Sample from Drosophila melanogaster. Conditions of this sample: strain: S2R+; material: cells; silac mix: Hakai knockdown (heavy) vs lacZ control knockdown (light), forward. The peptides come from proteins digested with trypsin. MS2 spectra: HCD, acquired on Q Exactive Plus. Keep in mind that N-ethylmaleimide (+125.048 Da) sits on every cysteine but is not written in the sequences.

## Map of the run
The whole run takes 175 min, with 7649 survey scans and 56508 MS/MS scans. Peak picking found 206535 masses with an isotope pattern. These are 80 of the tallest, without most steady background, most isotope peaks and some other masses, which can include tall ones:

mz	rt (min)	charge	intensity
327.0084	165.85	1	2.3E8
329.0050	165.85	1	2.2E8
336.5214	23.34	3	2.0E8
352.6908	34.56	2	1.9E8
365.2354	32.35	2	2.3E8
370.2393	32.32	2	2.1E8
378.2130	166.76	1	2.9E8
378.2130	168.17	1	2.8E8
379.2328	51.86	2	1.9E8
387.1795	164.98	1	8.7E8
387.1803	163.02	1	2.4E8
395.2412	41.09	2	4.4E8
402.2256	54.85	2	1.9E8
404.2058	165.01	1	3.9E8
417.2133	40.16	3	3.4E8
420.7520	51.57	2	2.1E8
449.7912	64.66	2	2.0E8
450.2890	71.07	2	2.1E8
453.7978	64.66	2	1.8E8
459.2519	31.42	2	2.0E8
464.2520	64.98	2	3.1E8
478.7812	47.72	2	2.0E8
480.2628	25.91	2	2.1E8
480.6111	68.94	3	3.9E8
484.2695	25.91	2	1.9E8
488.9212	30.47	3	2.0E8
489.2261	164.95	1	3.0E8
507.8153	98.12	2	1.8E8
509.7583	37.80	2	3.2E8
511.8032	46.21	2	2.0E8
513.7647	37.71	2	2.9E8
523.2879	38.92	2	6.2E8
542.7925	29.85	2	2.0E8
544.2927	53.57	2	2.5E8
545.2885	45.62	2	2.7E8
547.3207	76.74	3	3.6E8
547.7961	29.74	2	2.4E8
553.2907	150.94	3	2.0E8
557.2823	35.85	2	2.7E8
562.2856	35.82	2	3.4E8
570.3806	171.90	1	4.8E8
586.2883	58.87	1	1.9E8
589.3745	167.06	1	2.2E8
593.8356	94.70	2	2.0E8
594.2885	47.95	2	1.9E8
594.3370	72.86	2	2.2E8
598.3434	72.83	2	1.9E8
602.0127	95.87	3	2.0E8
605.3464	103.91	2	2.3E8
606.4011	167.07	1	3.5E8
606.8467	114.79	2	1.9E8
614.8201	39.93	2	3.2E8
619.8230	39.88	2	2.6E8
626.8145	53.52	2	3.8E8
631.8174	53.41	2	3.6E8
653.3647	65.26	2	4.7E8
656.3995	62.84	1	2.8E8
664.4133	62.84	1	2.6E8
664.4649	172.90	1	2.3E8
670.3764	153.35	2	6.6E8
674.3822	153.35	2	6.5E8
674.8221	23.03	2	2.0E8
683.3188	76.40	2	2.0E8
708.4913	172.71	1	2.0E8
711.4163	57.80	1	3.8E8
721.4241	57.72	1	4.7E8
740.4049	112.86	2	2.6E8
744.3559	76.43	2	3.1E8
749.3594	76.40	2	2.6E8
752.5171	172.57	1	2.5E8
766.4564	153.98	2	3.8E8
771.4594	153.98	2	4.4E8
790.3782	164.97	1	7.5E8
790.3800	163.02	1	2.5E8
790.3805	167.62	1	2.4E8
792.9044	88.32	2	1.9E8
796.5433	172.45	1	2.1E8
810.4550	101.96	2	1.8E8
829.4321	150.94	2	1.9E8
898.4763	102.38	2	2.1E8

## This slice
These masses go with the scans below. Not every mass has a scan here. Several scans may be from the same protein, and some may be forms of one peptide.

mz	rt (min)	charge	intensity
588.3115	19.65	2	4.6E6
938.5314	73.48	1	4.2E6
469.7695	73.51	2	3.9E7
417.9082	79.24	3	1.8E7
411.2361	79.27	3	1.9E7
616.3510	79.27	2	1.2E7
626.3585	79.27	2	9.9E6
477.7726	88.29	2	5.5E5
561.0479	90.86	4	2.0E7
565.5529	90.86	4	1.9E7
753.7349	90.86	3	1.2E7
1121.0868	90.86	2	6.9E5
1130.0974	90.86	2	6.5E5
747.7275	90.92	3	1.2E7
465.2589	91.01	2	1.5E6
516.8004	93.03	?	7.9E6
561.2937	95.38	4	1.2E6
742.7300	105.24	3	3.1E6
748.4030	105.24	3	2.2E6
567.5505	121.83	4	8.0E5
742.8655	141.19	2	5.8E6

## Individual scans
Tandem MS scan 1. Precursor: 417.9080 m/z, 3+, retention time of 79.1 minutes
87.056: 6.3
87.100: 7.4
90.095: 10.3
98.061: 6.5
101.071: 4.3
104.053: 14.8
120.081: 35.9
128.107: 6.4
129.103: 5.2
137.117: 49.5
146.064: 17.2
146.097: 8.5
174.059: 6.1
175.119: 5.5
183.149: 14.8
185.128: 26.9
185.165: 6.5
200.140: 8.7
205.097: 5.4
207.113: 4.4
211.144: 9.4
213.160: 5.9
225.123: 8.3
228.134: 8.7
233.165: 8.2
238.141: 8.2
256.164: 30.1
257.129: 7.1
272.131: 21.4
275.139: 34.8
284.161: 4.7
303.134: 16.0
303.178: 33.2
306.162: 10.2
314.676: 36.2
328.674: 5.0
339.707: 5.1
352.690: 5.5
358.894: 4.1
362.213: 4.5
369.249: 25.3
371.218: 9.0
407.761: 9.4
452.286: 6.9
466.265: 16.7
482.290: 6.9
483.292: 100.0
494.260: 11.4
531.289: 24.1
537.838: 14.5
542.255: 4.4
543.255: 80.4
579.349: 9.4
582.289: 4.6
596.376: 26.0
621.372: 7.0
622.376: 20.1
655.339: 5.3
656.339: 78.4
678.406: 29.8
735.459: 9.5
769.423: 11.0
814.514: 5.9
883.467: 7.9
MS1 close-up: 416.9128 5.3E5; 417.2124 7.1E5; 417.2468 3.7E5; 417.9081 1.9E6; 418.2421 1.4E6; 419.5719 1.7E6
Assigned peaks: 185.128: y1+ +R[Label:13C(6)15N(4)], 256.164: y2+ +A, 369.249: y3+ +I, 483.292: y4+ +N, 596.376: y5+ +L, 543.255: b4+, 272.131: b4++, 656.339: b5+ +L, 328.674: b5++, 769.423: b6+ +L, 883.467: b7+ +N, 466.265: y4-NH3+, 579.349: y5-NH3+, 200.140: internal LN-CO, 228.134: internal LN, 87.056: Imm-N, 120.081: Imm-F
Assignment: FR[Label:13C(6)15N(4)]NDLLNIAR[Label:13C(6)15N(4)] (prob. 0.99)
From: T-complex protein 1 subunit beta (CCT2, Q9W392)

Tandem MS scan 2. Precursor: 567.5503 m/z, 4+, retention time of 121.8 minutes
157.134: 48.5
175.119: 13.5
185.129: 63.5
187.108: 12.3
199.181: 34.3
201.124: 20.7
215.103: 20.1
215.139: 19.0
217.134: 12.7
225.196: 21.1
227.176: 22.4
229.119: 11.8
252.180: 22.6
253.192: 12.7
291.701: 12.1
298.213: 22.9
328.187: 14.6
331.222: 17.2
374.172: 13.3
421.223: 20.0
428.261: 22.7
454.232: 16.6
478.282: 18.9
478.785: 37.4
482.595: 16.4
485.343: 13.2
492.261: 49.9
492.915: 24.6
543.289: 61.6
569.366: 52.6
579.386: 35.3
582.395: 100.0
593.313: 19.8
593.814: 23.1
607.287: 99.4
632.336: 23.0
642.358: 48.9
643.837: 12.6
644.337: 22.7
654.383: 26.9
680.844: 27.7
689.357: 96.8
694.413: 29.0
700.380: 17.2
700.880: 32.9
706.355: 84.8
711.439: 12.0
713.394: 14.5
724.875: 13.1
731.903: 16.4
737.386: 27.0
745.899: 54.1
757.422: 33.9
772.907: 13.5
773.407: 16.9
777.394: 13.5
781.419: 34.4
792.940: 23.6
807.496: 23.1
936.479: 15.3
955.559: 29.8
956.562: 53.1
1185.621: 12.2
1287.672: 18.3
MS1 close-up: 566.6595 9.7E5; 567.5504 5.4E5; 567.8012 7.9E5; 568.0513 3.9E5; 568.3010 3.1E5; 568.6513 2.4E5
Assigned peaks: 175.119: y1+ +R, 421.223: y3+ +VM[Oxidation], 492.261: y4+ +A, 607.287: y5+ +D, 706.355: y6+ +V, 777.394: y7+ +A, 253.192: b2+ +[Delta:H(2)C(2)]-IL, 328.187: b5++ +HQH, 632.336: b10++, 689.357: b11++ +N, 745.899: b12++ +L, 781.419: b13++ +A, 428.261: y4-CH4SO+, 543.289: y5-CH4SO+, 642.358: y6-CH4SO+, 713.394: y7-CH4SO+, 680.844: b11-NH3++, 737.386: b12-NH3++, 772.907: b13-NH3++, 225.196: a2+, 773.407: b13-NH3++ isotope
Assignment: [Delta:H(2)C(2)]-ILHQHKDFFANLAVDAVM[Oxidation]R (prob. 0.60)
From: T-complex protein 1 subunit beta (CCT2, Q9W392), if the peptide is right

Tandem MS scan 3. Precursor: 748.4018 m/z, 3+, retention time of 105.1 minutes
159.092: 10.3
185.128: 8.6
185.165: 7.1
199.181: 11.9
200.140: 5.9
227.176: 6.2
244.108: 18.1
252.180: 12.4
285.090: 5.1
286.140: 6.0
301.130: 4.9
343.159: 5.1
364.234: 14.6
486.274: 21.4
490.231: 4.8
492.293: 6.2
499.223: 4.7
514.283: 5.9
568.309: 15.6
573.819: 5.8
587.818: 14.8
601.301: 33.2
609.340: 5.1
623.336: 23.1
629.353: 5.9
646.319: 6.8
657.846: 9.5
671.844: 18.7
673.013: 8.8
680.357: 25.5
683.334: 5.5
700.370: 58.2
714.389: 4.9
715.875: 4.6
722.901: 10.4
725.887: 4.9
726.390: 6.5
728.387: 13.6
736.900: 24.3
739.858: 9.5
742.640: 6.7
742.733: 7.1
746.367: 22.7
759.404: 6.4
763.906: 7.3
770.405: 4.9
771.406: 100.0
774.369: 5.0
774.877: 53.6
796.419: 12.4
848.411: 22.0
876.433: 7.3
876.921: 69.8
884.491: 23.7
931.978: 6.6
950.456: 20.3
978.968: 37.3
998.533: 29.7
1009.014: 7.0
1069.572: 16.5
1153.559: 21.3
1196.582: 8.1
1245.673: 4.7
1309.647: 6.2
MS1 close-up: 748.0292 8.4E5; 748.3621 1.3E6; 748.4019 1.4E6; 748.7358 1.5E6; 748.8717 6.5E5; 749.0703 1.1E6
Assigned peaks: 185.128: y1+ +R[Label:13C(6)15N(4)], 486.274: y4+ +AVM, 601.301: y5+ +D, 700.370: y6+ +V, 771.406: y7+ +A, 884.491: y8+ +L, 998.533: y9+ +N, 1069.572: y10+ +A, 1009.014: y17++, 673.013: y17+++, 227.176: b2+ +IL, 364.234: b3+ +H, 492.293: b4+ +Q, 629.353: b5+ +H, 514.283: b8++ +K[Label:13C(6)15N(2)]DF, 587.818: b9++ +F, 1245.673: b10+ +A, 623.336: b10++, 680.357: b11++ +N, 736.900: b12++ +L, 931.978: y16-NH3++, 671.844: b11-NH3++, 728.387: b12-NH3++, 763.906: b13-NH3++, 199.181: a2+, 742.733: parent-NH3+++, 286.140: internal AVD
Assignment: ILHQHK[Label:13C(6)15N(2)]DFFANLAVDAVMR[Label:13C(6)15N(4)] (prob. 0.99)
From: T-complex protein 1 subunit beta (CCT2, Q9W392)

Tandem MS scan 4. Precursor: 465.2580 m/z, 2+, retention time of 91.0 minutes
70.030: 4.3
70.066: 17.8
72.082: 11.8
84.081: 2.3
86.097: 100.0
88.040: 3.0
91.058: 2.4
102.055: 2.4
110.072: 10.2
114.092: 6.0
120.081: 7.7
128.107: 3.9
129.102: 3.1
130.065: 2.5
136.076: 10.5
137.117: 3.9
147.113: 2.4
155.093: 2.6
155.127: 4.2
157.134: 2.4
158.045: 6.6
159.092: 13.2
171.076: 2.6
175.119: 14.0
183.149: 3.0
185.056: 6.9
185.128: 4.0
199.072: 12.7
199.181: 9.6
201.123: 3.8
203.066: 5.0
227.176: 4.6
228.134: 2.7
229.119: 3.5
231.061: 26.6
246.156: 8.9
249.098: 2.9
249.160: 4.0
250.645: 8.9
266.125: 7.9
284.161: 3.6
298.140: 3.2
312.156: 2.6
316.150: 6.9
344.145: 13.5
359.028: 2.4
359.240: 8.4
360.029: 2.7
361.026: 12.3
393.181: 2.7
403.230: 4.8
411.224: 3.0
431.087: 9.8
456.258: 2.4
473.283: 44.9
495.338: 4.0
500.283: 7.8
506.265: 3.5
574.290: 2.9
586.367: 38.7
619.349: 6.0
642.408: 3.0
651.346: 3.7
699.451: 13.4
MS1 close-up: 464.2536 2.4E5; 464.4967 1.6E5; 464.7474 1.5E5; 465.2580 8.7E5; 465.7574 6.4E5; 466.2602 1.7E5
Assigned peaks: 175.119: y1+ +R, 246.156: y2+ +A, 359.240: y3+ +I, 473.283: y4+ +N, 586.367: y5+ +L, 699.451: y6+ +L, 231.061: b2+ +N[Deamidated]D, 344.145: b3+ +L, 88.040: a1+, 203.066: a2+, 316.150: a3+, 157.134: internal IA-CO, 185.128: internal IA, 199.181: internal LL-CO, 201.123: internal DL-CO, 227.176: internal LL, 228.134: internal LN, 229.119: internal DL, 86.097: Imm-L/I
Assignment: N[Deamidated]DLLNIAR (prob. 0.98)
From: T-complex protein 1 subunit beta (CCT2, Q9W392)

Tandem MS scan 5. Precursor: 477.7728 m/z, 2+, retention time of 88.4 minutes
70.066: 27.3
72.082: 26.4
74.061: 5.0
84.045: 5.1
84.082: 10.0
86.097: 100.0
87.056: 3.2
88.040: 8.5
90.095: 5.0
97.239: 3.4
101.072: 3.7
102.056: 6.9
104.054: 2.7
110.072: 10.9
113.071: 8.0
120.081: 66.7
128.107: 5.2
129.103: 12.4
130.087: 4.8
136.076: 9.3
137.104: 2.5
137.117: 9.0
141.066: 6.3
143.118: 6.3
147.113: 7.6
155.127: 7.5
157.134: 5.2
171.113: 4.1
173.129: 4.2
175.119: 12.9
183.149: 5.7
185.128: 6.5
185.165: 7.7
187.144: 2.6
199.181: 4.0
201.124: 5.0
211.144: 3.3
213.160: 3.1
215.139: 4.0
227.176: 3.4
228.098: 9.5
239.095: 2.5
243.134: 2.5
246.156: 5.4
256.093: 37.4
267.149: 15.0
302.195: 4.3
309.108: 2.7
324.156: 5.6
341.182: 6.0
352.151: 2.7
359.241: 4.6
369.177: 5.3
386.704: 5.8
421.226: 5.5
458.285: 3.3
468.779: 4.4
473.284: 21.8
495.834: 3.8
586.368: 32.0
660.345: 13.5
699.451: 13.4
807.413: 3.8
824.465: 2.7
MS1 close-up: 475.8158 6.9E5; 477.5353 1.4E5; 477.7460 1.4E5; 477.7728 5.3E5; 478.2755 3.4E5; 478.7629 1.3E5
Compared with scan 4, this peptide measures about 25.03 Da heavier. Shared peaks include scan 4's y1+, y2+, y3+, y4+, y5+ and y6+. Shifted by that mass: that scan's b2+ to 256.093, b3+ to 369.177.
Assigned peaks: 175.119: y1+ +R, 246.156: y2+ +A, 359.241: y3+ +I, 473.284: y4+ +N, 586.368: y5+ +L, 699.451: y6+ +L, 141.066: b1+ +[Delta:H(2)C(2)]-N, 256.093: b2+ +D, 369.177: b3+ +L, 352.151: b3-NH3+, 113.071: a1+, 228.098: a2+, 341.182: a3+, 157.134: internal IA-CO, 185.128: internal IA, 199.181: internal LL-CO, 227.176: internal LL, 86.097: Imm-L/I, 87.056: Imm-N, 88.040: Imm-D
Assignment: [Delta:H(2)C(2)]-NDLLNIAR (prob. 0.85)
From: T-complex protein 1 subunit beta (CCT2, Q9W392)

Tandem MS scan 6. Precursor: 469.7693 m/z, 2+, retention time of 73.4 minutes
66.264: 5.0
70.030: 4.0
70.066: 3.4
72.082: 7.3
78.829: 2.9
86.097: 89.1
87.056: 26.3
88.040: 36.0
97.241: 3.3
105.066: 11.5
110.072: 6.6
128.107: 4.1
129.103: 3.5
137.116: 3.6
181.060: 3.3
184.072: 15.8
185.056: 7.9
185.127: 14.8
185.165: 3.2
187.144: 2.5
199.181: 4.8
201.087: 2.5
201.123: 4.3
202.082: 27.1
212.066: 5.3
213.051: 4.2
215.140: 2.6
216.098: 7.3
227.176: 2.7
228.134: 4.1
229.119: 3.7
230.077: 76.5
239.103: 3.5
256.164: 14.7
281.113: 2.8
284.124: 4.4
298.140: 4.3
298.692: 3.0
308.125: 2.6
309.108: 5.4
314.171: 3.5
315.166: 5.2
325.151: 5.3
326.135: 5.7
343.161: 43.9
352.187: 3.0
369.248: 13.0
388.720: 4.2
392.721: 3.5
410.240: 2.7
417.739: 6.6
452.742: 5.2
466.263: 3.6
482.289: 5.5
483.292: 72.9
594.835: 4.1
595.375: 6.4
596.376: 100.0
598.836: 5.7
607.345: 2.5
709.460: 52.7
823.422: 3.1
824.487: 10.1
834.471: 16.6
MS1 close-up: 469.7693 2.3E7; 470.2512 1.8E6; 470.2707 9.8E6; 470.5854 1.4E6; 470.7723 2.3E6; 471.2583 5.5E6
Relative to scan 1, the neutral mass is about 313.18 Da lighter. Recurring here: scan 1's y1+, y2+, y3+, y4+ and y5+. Shifted by that mass: that scan's b4+ to 230.077 (b2+ here), b5+ to 343.161 (b3+ here).
Assigned peaks: 185.127: y1+ +R[Label:13C(6)15N(4)], 256.164: y2+ +A, 369.248: y3+ +I, 483.292: y4+ +N, 596.376: y5+ +L, 298.692: y5++, 709.460: y6+ +L, 824.487: y7+ +D, 230.077: b2+ +ND, 343.161: b3+ +L, 466.263: y4-NH3+, 212.066: b2-H2O+, 213.051: b2-NH3+, 325.151: b3-H2O+, 326.135: b3-NH3+, 87.056: a1+, 202.082: a2+, 315.166: a3+, 199.181: internal LL-CO, 201.123: internal DL-CO, 227.176: internal LL, 228.134: internal LN, 229.119: internal DL, 86.097: Imm-L/I, 88.040: Imm-D
Assignment: NDLLNIAR[Label:13C(6)15N(4)] (prob. 0.99)
From: T-complex protein 1 subunit beta (CCT2, Q9W392)

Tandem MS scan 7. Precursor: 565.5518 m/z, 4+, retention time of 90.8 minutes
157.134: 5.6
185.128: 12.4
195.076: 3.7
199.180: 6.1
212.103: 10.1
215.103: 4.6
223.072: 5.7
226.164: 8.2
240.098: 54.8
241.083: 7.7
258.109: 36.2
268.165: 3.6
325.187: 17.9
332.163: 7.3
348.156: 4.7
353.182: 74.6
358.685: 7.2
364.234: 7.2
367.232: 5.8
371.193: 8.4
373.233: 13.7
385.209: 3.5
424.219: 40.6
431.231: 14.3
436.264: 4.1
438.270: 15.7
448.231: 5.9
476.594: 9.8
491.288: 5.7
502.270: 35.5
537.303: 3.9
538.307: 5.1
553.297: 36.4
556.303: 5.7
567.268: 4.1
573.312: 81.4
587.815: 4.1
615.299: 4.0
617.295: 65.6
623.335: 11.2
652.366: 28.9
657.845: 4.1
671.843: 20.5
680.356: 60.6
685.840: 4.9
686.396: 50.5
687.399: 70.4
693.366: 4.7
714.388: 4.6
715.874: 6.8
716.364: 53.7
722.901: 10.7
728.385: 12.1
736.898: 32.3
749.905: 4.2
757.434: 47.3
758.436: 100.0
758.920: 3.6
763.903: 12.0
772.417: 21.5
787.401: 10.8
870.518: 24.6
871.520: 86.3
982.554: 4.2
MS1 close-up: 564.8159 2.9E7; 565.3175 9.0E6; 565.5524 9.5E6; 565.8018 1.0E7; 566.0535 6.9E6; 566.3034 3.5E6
Compared with scan 3, this peptide measures about 15.99 Da heavier. Shared peaks include that scan's b3+, b9++, b10++, b11++, b12++ and y1+. Moved by the same mass: that scan's y4+ to 502.270, y5+ to 617.295, y6+ to 716.364, y7+ to 787.401.
Assigned peaks: 185.128: y1+ +R[Label:13C(6)15N(4)], 332.163: y2+ +M[Oxidation], 431.231: y3+ +V, 502.270: y4+ +A, 617.295: y5+ +D, 716.364: y6+ +V, 358.685: y6++, 787.401: y7+ +A, 364.234: b3+ +ILH, 587.815: b9++, 623.335: b10++ +A, 680.356: b11++ +N, 736.898: b12++ +L, 772.417: b13++ +A, 268.165: y2-CH4SO+, 367.232: y3-CH4SO+, 438.270: y4-CH4SO+, 553.297: y5-CH4SO+, 652.366: y6-CH4SO+, 671.843: b11-NH3++, 728.385: b12-NH3++, 763.903: b13-NH3++, 199.180: a2+, 385.209: internal VDAV
Assignment: ILHQHK[Label:13C(6)15N(2)]DFFANLAVDAVM[Oxidation]R[Label:13C(6)15N(4)] (prob. 0.99)
From: T-complex protein 1 subunit beta (CCT2, Q9W392)

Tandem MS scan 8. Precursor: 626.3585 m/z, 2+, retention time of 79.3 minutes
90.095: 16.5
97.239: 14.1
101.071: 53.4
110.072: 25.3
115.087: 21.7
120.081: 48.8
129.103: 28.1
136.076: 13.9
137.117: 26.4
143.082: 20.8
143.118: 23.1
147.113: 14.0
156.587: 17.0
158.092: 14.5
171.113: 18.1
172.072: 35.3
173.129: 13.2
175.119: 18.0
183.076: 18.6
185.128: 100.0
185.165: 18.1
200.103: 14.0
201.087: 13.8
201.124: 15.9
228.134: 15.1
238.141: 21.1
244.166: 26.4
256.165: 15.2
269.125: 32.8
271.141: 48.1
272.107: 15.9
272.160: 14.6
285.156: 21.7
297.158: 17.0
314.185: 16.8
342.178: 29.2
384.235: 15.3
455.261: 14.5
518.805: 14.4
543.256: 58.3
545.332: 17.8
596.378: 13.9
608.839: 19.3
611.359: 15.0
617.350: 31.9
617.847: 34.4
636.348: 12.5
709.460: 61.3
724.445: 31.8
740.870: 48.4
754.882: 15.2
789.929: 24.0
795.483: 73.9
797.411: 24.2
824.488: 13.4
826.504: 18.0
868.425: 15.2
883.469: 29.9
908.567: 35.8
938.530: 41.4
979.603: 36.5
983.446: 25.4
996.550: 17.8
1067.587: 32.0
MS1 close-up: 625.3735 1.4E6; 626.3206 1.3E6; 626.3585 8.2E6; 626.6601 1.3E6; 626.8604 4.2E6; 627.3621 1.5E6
Same neutral mass as scan 1, in a different charge state and at about the same time. The peaks in common include that scan's b4+, b7+, y1+, y2+ and y5+.
Assigned peaks: 185.128: y1+ +R[Label:13C(6)15N(4)], 256.165: y2+ +A, 596.378: y5+ +LNI, 709.460: y6+ +L, 824.488: y7+ +D, 938.530: y8+ +N, 314.185: b2+ +FR[Label:13C(6)15N(4)], 543.256: b4+ +ND, 883.469: b7+ +LLN, 996.550: b8+ +I, 1067.587: b9+ +A, 297.158: b2-NH3+, 617.350: parent-H2O++, 617.847: parent-NH3++, 120.081: Imm-F
Assignment: FR[Label:13C(6)15N(4)]NDLLNIAR[Label:13C(6)15N(4)] (prob. 0.99)
From: T-complex protein 1 subunit beta (CCT2, Q9W392)

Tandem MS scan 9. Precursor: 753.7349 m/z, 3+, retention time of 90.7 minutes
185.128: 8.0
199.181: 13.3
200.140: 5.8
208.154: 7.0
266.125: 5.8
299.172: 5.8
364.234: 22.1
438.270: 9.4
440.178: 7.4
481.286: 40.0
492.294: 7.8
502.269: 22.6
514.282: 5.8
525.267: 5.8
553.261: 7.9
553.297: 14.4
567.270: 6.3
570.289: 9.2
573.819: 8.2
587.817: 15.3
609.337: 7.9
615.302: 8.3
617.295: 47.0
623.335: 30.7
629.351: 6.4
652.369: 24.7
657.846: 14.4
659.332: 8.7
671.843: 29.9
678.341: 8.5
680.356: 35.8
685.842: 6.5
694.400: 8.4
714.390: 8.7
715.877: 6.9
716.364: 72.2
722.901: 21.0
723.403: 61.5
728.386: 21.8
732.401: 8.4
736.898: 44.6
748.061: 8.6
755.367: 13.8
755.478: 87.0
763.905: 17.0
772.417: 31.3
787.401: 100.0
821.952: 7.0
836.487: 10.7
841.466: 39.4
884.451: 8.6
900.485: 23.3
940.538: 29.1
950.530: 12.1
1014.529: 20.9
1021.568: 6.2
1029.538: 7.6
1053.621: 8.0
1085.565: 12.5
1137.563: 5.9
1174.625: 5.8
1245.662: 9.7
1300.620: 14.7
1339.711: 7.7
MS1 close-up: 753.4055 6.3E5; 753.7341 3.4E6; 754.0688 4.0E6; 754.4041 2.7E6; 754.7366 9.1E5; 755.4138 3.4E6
The same neutral mass as scan 7, in a different charge state and at about the same time. Shared peaks include scan 7's b11++, b12++, b13++, y1+, y4+, y5+, y6+ and y7+.
Assigned peaks: 185.128: y1+ +R[Label:13C(6)15N(4)], 502.269: y4+ +AVM[Oxidation], 617.295: y5+ +D, 716.364: y6+ +V, 787.401: y7+ +A, 900.485: y8+ +L, 1014.529: y9+ +N, 1085.565: y10+ +A, 884.451: y15++, 678.341: y17+++ +HQ, 364.234: b3+ +ILH, 492.294: b4+ +Q, 629.351: b5+ +H, 514.282: b8++ +K[Label:13C(6)15N(2)]DF, 1174.625: b9+ +F, 587.817: b9++, 1245.662: b10+ +A, 623.335: b10++, 680.356: b11++ +N, 736.898: b12++ +L, 772.417: b13++ +A, 821.952: b14++ +V, 438.270: y4-CH4SO+, 553.297: y5-CH4SO+, 652.369: y6-CH4SO+, 723.403: y7-CH4SO+, 836.487: y8-CH4SO+, 950.530: y9-CH4SO+, 1021.568: y10-CH4SO+, 671.843: b11-NH3++, 728.386: b12-NH3++, 763.905: b13-NH3++, 199.181: a2+, 732.401: parent-CH4SO+++, 748.061: parent-NH3+++, 266.125: internal HQ, 299.172: internal ANL
Assignment: ILHQHK[Label:13C(6)15N(2)]DFFANLAVDAVM[Oxidation]R[Label:13C(6)15N(4)] (prob. 0.99)
From: T-complex protein 1 subunit beta (CCT2, Q9W392)

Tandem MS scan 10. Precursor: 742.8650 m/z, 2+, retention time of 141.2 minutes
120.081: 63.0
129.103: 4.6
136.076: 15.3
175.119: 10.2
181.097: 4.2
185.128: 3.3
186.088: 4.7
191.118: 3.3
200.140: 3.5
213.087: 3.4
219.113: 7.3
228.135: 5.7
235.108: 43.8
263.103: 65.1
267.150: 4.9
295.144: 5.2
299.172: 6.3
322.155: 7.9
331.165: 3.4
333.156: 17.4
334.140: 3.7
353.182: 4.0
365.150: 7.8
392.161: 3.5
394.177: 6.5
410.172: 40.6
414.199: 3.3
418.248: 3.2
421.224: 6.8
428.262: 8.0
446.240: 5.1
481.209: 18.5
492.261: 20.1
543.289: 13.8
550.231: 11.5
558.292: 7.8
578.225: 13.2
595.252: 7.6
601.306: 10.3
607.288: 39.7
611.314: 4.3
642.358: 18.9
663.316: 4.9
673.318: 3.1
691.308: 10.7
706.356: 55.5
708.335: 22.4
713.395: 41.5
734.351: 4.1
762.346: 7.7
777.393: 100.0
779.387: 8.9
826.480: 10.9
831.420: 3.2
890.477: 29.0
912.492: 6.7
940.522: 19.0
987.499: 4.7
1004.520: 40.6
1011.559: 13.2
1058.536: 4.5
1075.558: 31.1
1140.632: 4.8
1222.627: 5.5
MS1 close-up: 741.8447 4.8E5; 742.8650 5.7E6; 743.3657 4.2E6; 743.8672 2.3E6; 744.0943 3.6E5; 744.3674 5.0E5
Assigned peaks: 175.119: y1+ +R, 322.155: y2+ +M[Oxidation], 421.224: y3+ +V, 492.261: y4+ +A, 607.288: y5+ +D, 706.356: y6+ +V, 777.393: y7+ +A, 890.477: y8+ +L, 1004.520: y9+ +N, 1075.558: y10+ +A, 1222.627: y11+ +F, 263.103: b2+ +DF, 410.172: b3+ +F, 481.209: b4+ +A, 595.252: b5+ +N, 708.335: b6+ +L, 428.262: y4-CH4SO+, 543.289: y5-CH4SO+, 642.358: y6-CH4SO+, 713.395: y7-CH4SO+, 826.480: y8-CH4SO+, 940.522: y9-CH4SO+, 987.499: y9-NH3+, 1011.559: y10-CH4SO+, 1058.536: y10-NH3+, 392.161: b3-H2O+, 578.225: b5-NH3+, 691.308: b6-NH3+, 762.346: b7-NH3+, 235.108: a2+, 734.351: parent-NH3++, 185.128: internal LA, 186.088: internal AN, 191.118: internal FA-CO, 200.140: internal NL-CO, 219.113: internal FA, 228.135: internal NL, 267.150: internal FF-CO, 295.144: internal FF, 299.172: internal ANL, 333.156: internal FAN, 446.240: internal FANL, 120.081: Imm-F
Assignment: DFFANLAVDAVM[Oxidation]R (prob. 0.99)
From: T-complex protein 1 subunit beta (CCT2, Q9W392)

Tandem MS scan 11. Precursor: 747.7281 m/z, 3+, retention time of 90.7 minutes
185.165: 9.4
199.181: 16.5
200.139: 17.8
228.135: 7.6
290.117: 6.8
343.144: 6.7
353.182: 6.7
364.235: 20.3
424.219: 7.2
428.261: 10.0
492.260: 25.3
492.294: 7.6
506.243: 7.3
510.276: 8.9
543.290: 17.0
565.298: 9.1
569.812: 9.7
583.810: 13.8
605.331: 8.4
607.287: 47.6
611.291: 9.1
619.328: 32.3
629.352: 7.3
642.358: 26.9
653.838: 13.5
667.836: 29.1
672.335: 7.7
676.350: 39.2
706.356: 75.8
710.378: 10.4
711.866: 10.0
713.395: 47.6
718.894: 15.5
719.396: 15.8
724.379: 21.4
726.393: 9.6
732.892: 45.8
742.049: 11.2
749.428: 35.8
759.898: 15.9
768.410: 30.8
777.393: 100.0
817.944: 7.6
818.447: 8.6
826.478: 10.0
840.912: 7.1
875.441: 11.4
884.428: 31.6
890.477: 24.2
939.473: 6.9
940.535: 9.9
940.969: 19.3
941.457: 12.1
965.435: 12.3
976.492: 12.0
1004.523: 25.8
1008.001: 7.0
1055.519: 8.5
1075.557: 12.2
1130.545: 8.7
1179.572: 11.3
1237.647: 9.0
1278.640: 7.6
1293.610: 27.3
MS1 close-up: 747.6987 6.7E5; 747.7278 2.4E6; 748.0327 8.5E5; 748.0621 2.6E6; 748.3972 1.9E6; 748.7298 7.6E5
Against scan 10, this peptide measures about 756.45 Da heavier. Recurring here: that scan's y4+, y5+, y6+, y7+, y8+, y9+ and y10+. Shifted by that mass: that scan's b4+ to 1237.647 (b10+ here).
Assigned peaks: 492.260: y4+, 607.287: y5+ +D, 706.356: y6+ +V, 777.393: y7+ +A, 890.477: y8+ +L, 1004.523: y9+ +N, 1075.557: y10+ +A, 939.473: y16++, 1008.001: y17++ +H, 672.335: y17+++, 364.235: b3+ +ILH, 492.294: b4+ +Q, 629.352: b5+ +H, 510.276: b8++ +KDF, 583.810: b9++ +F, 1237.647: b10+ +A, 619.328: b10++, 676.350: b11++ +N, 732.892: b12++ +L, 768.410: b13++ +A, 817.944: b14++ +V, 428.261: y4-CH4SO+, 543.290: y5-CH4SO+, 642.358: y6-CH4SO+, 713.395: y7-CH4SO+, 826.478: y8-CH4SO+, 667.836: b11-NH3++, 724.379: b12-NH3++, 759.898: b13-NH3++, 199.181: a2+, 726.393: parent-CH4SO+++, 742.049: parent-NH3+++, 200.139: internal NL-CO, 228.135: internal NL, 818.447: b14++ isotope
Assignment: ILHQHKDFFANLAVDAVM[Oxidation]R (prob. 0.99)
From: T-complex protein 1 subunit beta (CCT2, Q9W392)

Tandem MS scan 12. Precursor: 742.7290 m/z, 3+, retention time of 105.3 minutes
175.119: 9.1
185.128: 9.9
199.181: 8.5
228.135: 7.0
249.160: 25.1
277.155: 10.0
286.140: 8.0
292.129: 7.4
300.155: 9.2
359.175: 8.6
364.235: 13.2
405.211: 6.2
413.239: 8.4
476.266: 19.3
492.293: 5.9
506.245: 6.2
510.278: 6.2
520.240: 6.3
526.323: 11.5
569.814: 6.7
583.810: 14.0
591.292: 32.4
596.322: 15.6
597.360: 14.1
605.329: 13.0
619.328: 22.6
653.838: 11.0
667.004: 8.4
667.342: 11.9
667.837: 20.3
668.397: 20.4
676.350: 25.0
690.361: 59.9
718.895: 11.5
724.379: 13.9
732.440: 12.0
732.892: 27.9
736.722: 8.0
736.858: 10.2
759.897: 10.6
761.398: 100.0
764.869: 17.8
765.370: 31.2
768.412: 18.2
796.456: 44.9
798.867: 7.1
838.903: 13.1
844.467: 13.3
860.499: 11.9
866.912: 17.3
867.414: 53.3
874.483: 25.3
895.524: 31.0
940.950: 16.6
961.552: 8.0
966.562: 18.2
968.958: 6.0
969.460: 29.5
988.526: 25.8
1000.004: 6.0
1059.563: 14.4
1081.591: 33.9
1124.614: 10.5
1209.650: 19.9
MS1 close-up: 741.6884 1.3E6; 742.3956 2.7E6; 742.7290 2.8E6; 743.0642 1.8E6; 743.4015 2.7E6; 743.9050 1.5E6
Assigned peaks: 175.119: y1+ +R, 476.266: y4+ +AVM, 591.292: y5+ +D, 690.361: y6+ +V, 761.398: y7+ +A, 874.483: y8+ +L, 988.526: y9+ +N, 1059.563: y10+ +A, 1000.004: y17++, 667.004: y17+++, 364.235: b3+ +ILH, 492.293: b4+ +Q, 510.278: b8++, 583.810: b9++ +F, 619.328: b10++ +A, 676.350: b11++ +N, 732.892: b12++ +L, 768.412: b13++ +A, 667.342: b11-H2O++, 667.837: b11-NH3++, 724.379: b12-NH3++, 759.897: b13-NH3++, 199.181: a2+, 736.722: parent-NH3+++, 185.128: internal LA, 228.135: internal NL, 286.140: internal AVD
Assignment: ILHQHKDFFANLAVDAVMR via the M+1 peak (prob. 0.99)
From: T-complex protein 1 subunit beta (CCT2, Q9W392)

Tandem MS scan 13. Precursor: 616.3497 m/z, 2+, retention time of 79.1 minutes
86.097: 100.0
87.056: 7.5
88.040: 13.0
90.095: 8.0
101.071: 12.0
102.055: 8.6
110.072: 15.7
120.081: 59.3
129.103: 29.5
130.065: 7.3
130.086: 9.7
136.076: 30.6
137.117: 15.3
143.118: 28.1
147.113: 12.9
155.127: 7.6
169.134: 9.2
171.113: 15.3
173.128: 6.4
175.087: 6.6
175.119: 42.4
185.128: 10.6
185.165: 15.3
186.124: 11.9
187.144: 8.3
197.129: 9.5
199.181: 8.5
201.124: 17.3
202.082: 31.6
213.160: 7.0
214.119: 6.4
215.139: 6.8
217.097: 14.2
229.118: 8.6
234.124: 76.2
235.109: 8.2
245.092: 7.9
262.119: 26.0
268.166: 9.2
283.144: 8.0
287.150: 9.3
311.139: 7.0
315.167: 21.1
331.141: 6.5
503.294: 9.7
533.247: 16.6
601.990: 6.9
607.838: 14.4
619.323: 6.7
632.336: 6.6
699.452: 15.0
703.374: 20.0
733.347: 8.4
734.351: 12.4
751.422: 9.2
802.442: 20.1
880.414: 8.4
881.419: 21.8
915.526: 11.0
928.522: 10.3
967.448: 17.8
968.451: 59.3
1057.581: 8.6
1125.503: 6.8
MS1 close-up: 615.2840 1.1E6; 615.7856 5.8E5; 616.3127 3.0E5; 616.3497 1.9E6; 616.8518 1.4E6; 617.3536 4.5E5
Compared with scan 5, the neutral mass is about 277.15 Da heavier. Shared peaks include that scan's y1+ and y6+. Moved by the same mass: that scan's b2+ to 533.247 (b4+ here).
Assigned peaks: 175.119: y1+ +R, 699.452: y6+, 928.522: y8+ +ND, 533.247: b4+, 1057.581: b9+, 287.150: b2-NH3+, 607.838: parent-NH3++, 86.097: Imm-L/I, 87.056: Imm-N, 88.040: Imm-D, 120.081: Imm-F
Assignment: FRNDLLNIAR (prob. 0.90)
From: T-complex protein 1 subunit beta (CCT2, Q9W392)

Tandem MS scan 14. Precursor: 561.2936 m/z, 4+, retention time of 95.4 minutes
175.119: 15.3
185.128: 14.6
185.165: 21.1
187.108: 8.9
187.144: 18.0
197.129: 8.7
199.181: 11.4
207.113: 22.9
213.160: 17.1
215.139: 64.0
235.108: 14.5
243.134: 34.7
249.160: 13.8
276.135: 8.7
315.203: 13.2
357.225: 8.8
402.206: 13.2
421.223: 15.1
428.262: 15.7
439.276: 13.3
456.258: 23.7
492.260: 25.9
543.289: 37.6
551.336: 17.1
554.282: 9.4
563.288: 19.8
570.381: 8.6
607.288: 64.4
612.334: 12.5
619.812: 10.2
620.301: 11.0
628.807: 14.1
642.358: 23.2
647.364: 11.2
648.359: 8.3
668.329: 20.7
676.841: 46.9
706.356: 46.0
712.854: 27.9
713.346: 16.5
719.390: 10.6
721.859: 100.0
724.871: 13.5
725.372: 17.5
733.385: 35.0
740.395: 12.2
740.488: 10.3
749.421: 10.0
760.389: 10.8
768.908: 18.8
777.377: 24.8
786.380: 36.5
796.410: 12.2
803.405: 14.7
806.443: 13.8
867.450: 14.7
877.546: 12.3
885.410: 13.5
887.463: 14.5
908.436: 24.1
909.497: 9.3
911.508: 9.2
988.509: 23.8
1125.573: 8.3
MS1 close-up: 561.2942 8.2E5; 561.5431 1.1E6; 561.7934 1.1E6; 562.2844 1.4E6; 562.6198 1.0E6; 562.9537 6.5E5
Against scan 11, the neutral mass is about 0.98 Da heavier. The peaks in common include that scan's y4+, y5+ and y6+. Shifted by that mass, divided by the ion's charge: that scan's b11++ to 676.841, b12++ to 733.385, b13++ to 768.908.
Assigned peaks: 175.119: y1+ +R, 421.223: y3+ +VM[Oxidation], 492.260: y4+ +A, 607.288: y5+ +D, 706.356: y6+ +V, 676.841: b11++, 733.385: b12++ +L, 768.908: b13++ +A, 357.225: y3-CH4SO+, 428.262: y4-CH4SO+, 543.289: y5-CH4SO+, 642.358: y6-CH4SO+, 668.329: b11-NH3++, 724.871: b12-NH3++, 760.389: b13-NH3++, 199.181: a2+, 725.372: b12-NH3++ isotope
Assignment: ILHQ[Deamidated]HKDFFANLAVDAVM[Oxidation]R (prob. 0.60); else ILHQHKDFFAN[Deamidated]LAVDAVM[Oxidation]R (prob. 0.20)
From: T-complex protein 1 subunit beta (CCT2, Q9W392), if the peptide is right

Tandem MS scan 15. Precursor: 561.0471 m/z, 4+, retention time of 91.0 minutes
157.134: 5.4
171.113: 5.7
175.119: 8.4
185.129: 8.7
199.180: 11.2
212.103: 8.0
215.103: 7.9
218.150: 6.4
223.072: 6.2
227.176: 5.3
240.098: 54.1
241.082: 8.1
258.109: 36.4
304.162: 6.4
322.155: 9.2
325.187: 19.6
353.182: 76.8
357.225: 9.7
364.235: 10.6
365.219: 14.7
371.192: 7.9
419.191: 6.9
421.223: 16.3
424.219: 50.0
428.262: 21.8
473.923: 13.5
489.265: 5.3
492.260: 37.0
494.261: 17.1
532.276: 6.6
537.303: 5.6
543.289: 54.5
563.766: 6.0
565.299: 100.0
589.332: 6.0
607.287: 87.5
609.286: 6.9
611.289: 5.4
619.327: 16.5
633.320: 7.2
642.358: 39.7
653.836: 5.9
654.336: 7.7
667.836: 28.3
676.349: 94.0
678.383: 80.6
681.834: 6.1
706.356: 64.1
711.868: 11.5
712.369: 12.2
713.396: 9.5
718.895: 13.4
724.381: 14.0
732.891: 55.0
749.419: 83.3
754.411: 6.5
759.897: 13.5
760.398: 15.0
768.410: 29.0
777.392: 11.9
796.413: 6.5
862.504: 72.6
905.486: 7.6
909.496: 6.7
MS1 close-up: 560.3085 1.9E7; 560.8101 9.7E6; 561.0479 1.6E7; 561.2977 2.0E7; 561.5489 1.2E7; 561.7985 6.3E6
Same neutral mass as scan 11, in a different charge state and at about the same time. Shared peaks include that scan's b10++, b11++, b12++, b13++, y4+, y5+, y6+ and y7+.
Assigned peaks: 175.119: y1+ +R, 322.155: y2+ +M[Oxidation], 421.223: y3+ +V, 492.260: y4+ +A, 607.287: y5+ +D, 706.356: y6+ +V, 777.392: y7+ +A, 227.176: b2+ +IL, 364.235: b3+ +H, 619.327: b10++, 676.349: b11++ +N, 732.891: b12++ +L, 768.410: b13++ +A, 357.225: y3-CH4SO+, 428.262: y4-CH4SO+, 543.289: y5-CH4SO+, 642.358: y6-CH4SO+, 713.396: y7-CH4SO+, 667.836: b11-NH3++, 724.381: b12-NH3++, 759.897: b13-NH3++, 199.180: a2+, 760.398: b13-NH3++ isotope
Assignment: ILHQHKDFFANLAVDAVM[Oxidation]R (prob. 0.99)
From: T-complex protein 1 subunit beta (CCT2, Q9W392)
Further peaks fit a co-eluting peptide: EQLAIAEFAK (2+), giving 218.150: y2+, 258.109: b2+, 365.219: y3+, 371.192: b3+, 494.261: y4+, 565.299: y5+, 678.383: y6+, 749.419: y7+, 862.504: y8+

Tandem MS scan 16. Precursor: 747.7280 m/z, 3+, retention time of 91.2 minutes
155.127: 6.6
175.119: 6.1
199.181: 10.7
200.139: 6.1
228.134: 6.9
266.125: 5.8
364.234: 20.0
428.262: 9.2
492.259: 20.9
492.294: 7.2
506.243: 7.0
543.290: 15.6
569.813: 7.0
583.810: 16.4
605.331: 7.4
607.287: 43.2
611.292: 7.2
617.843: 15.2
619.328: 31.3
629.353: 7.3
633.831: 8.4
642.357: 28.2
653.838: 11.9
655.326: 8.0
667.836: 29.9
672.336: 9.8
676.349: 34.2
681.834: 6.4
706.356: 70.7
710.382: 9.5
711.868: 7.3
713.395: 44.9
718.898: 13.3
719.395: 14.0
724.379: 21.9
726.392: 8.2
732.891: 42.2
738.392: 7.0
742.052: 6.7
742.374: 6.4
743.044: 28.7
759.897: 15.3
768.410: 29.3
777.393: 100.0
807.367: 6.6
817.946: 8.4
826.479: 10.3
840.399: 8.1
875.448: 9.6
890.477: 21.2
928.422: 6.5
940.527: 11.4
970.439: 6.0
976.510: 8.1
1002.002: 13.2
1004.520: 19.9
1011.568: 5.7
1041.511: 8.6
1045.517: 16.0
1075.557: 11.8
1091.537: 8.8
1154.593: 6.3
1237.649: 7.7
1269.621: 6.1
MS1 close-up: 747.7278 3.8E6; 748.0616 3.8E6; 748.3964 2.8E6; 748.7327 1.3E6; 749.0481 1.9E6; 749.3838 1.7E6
The same precursor as scan 11 and at about the same time. Shared peaks include that scan's y4+, y5+, y6+, y7+, y8+, y9+, y10+ and y17+++.
Assigned peaks: 175.119: y1+ +R, 492.259: y4+ +AVM[Oxidation], 607.287: y5+ +D, 706.356: y6+ +V, 777.393: y7+ +A, 890.477: y8+ +L, 1004.520: y9+ +N, 1075.557: y10+ +A, 672.336: y17+++, 364.234: b3+ +ILH, 492.294: b4+ +Q, 629.353: b5+ +H, 583.810: b9++, 1237.649: b10+ +A, 619.328: b10++, 676.349: b11++ +N, 732.891: b12++ +L, 768.410: b13++ +A, 817.946: b14++ +V, 428.262: y4-CH4SO+, 543.290: y5-CH4SO+, 642.357: y6-CH4SO+, 713.395: y7-CH4SO+, 826.479: y8-CH4SO+, 940.527: y9-CH4SO+, 667.836: b11-NH3++, 724.379: b12-NH3++, 759.897: b13-NH3++, 199.181: a2+, 726.392: parent-CH4SO+++, 742.052: parent-NH3+++, 200.139: internal NL-CO, 228.134: internal NL, 266.125: internal HQ
Assignment: ILHQHKDFFANLAVDAVM[Oxidation]R (prob. 0.99)
From: T-complex protein 1 subunit beta (CCT2, Q9W392)

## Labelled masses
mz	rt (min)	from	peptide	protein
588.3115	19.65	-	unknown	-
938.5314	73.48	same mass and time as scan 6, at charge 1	NDLLNIAR[Label:13C(6)15N(4)]	CCT2
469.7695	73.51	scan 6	NDLLNIAR[Label:13C(6)15N(4)]	CCT2
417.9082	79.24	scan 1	FR[Label:13C(6)15N(4)]NDLLNIAR[Label:13C(6)15N(4)]	CCT2
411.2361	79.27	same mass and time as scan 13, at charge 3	FRNDLLNIAR	CCT2
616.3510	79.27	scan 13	FRNDLLNIAR	CCT2
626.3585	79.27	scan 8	FR[Label:13C(6)15N(4)]NDLLNIAR[Label:13C(6)15N(4)]	CCT2
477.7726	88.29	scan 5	[Delta:H(2)C(2)]-NDLLNIAR	CCT2
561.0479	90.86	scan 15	ILHQHKDFFANLAVDAVM[Oxidation]R	CCT2
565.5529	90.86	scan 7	ILHQHK[Label:13C(6)15N(2)]DFFANLAVDAVM[Oxidation]R[Label:13C(6)15N(4)]	CCT2
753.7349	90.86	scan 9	ILHQHK[Label:13C(6)15N(2)]DFFANLAVDAVM[Oxidation]R[Label:13C(6)15N(4)]	CCT2
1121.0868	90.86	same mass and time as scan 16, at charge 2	ILHQHKDFFANLAVDAVM[Oxidation]R	CCT2
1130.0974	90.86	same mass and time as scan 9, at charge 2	ILHQHK[Label:13C(6)15N(2)]DFFANLAVDAVM[Oxidation]R[Label:13C(6)15N(4)]	CCT2
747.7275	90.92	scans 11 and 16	ILHQHKDFFANLAVDAVM[Oxidation]R	CCT2
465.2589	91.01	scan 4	N[Deamidated]DLLNIAR	CCT2
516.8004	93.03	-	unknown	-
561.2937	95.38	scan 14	ILHQ[Deamidated]HKDFFANLAVDAVM[Oxidation]R (uncertain)	CCT2, if the peptide is right
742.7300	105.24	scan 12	ILHQHKDFFANLAVDAVMR via the M+1 peak	CCT2
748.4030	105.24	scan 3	ILHQHK[Label:13C(6)15N(2)]DFFANLAVDAVMR[Label:13C(6)15N(4)]	CCT2
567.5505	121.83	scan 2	[Delta:H(2)C(2)]-ILHQHKDFFANLAVDAVM[Oxidation]R (uncertain)	CCT2, if the peptide is right
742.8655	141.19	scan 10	DFFANLAVDAVM[Oxidation]R	CCT2

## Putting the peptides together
- Scans 1, 3, 4, 5, 6, 7, 8, 9, 10, 11, 12, 13, 15 and 16: 4 peptides of T-complex protein 1 subunit beta (CCT2, Q9W392). These scans cover residues 155-164 and 171-189 of its 535 residues. Scans 2 and 14 may belong here too.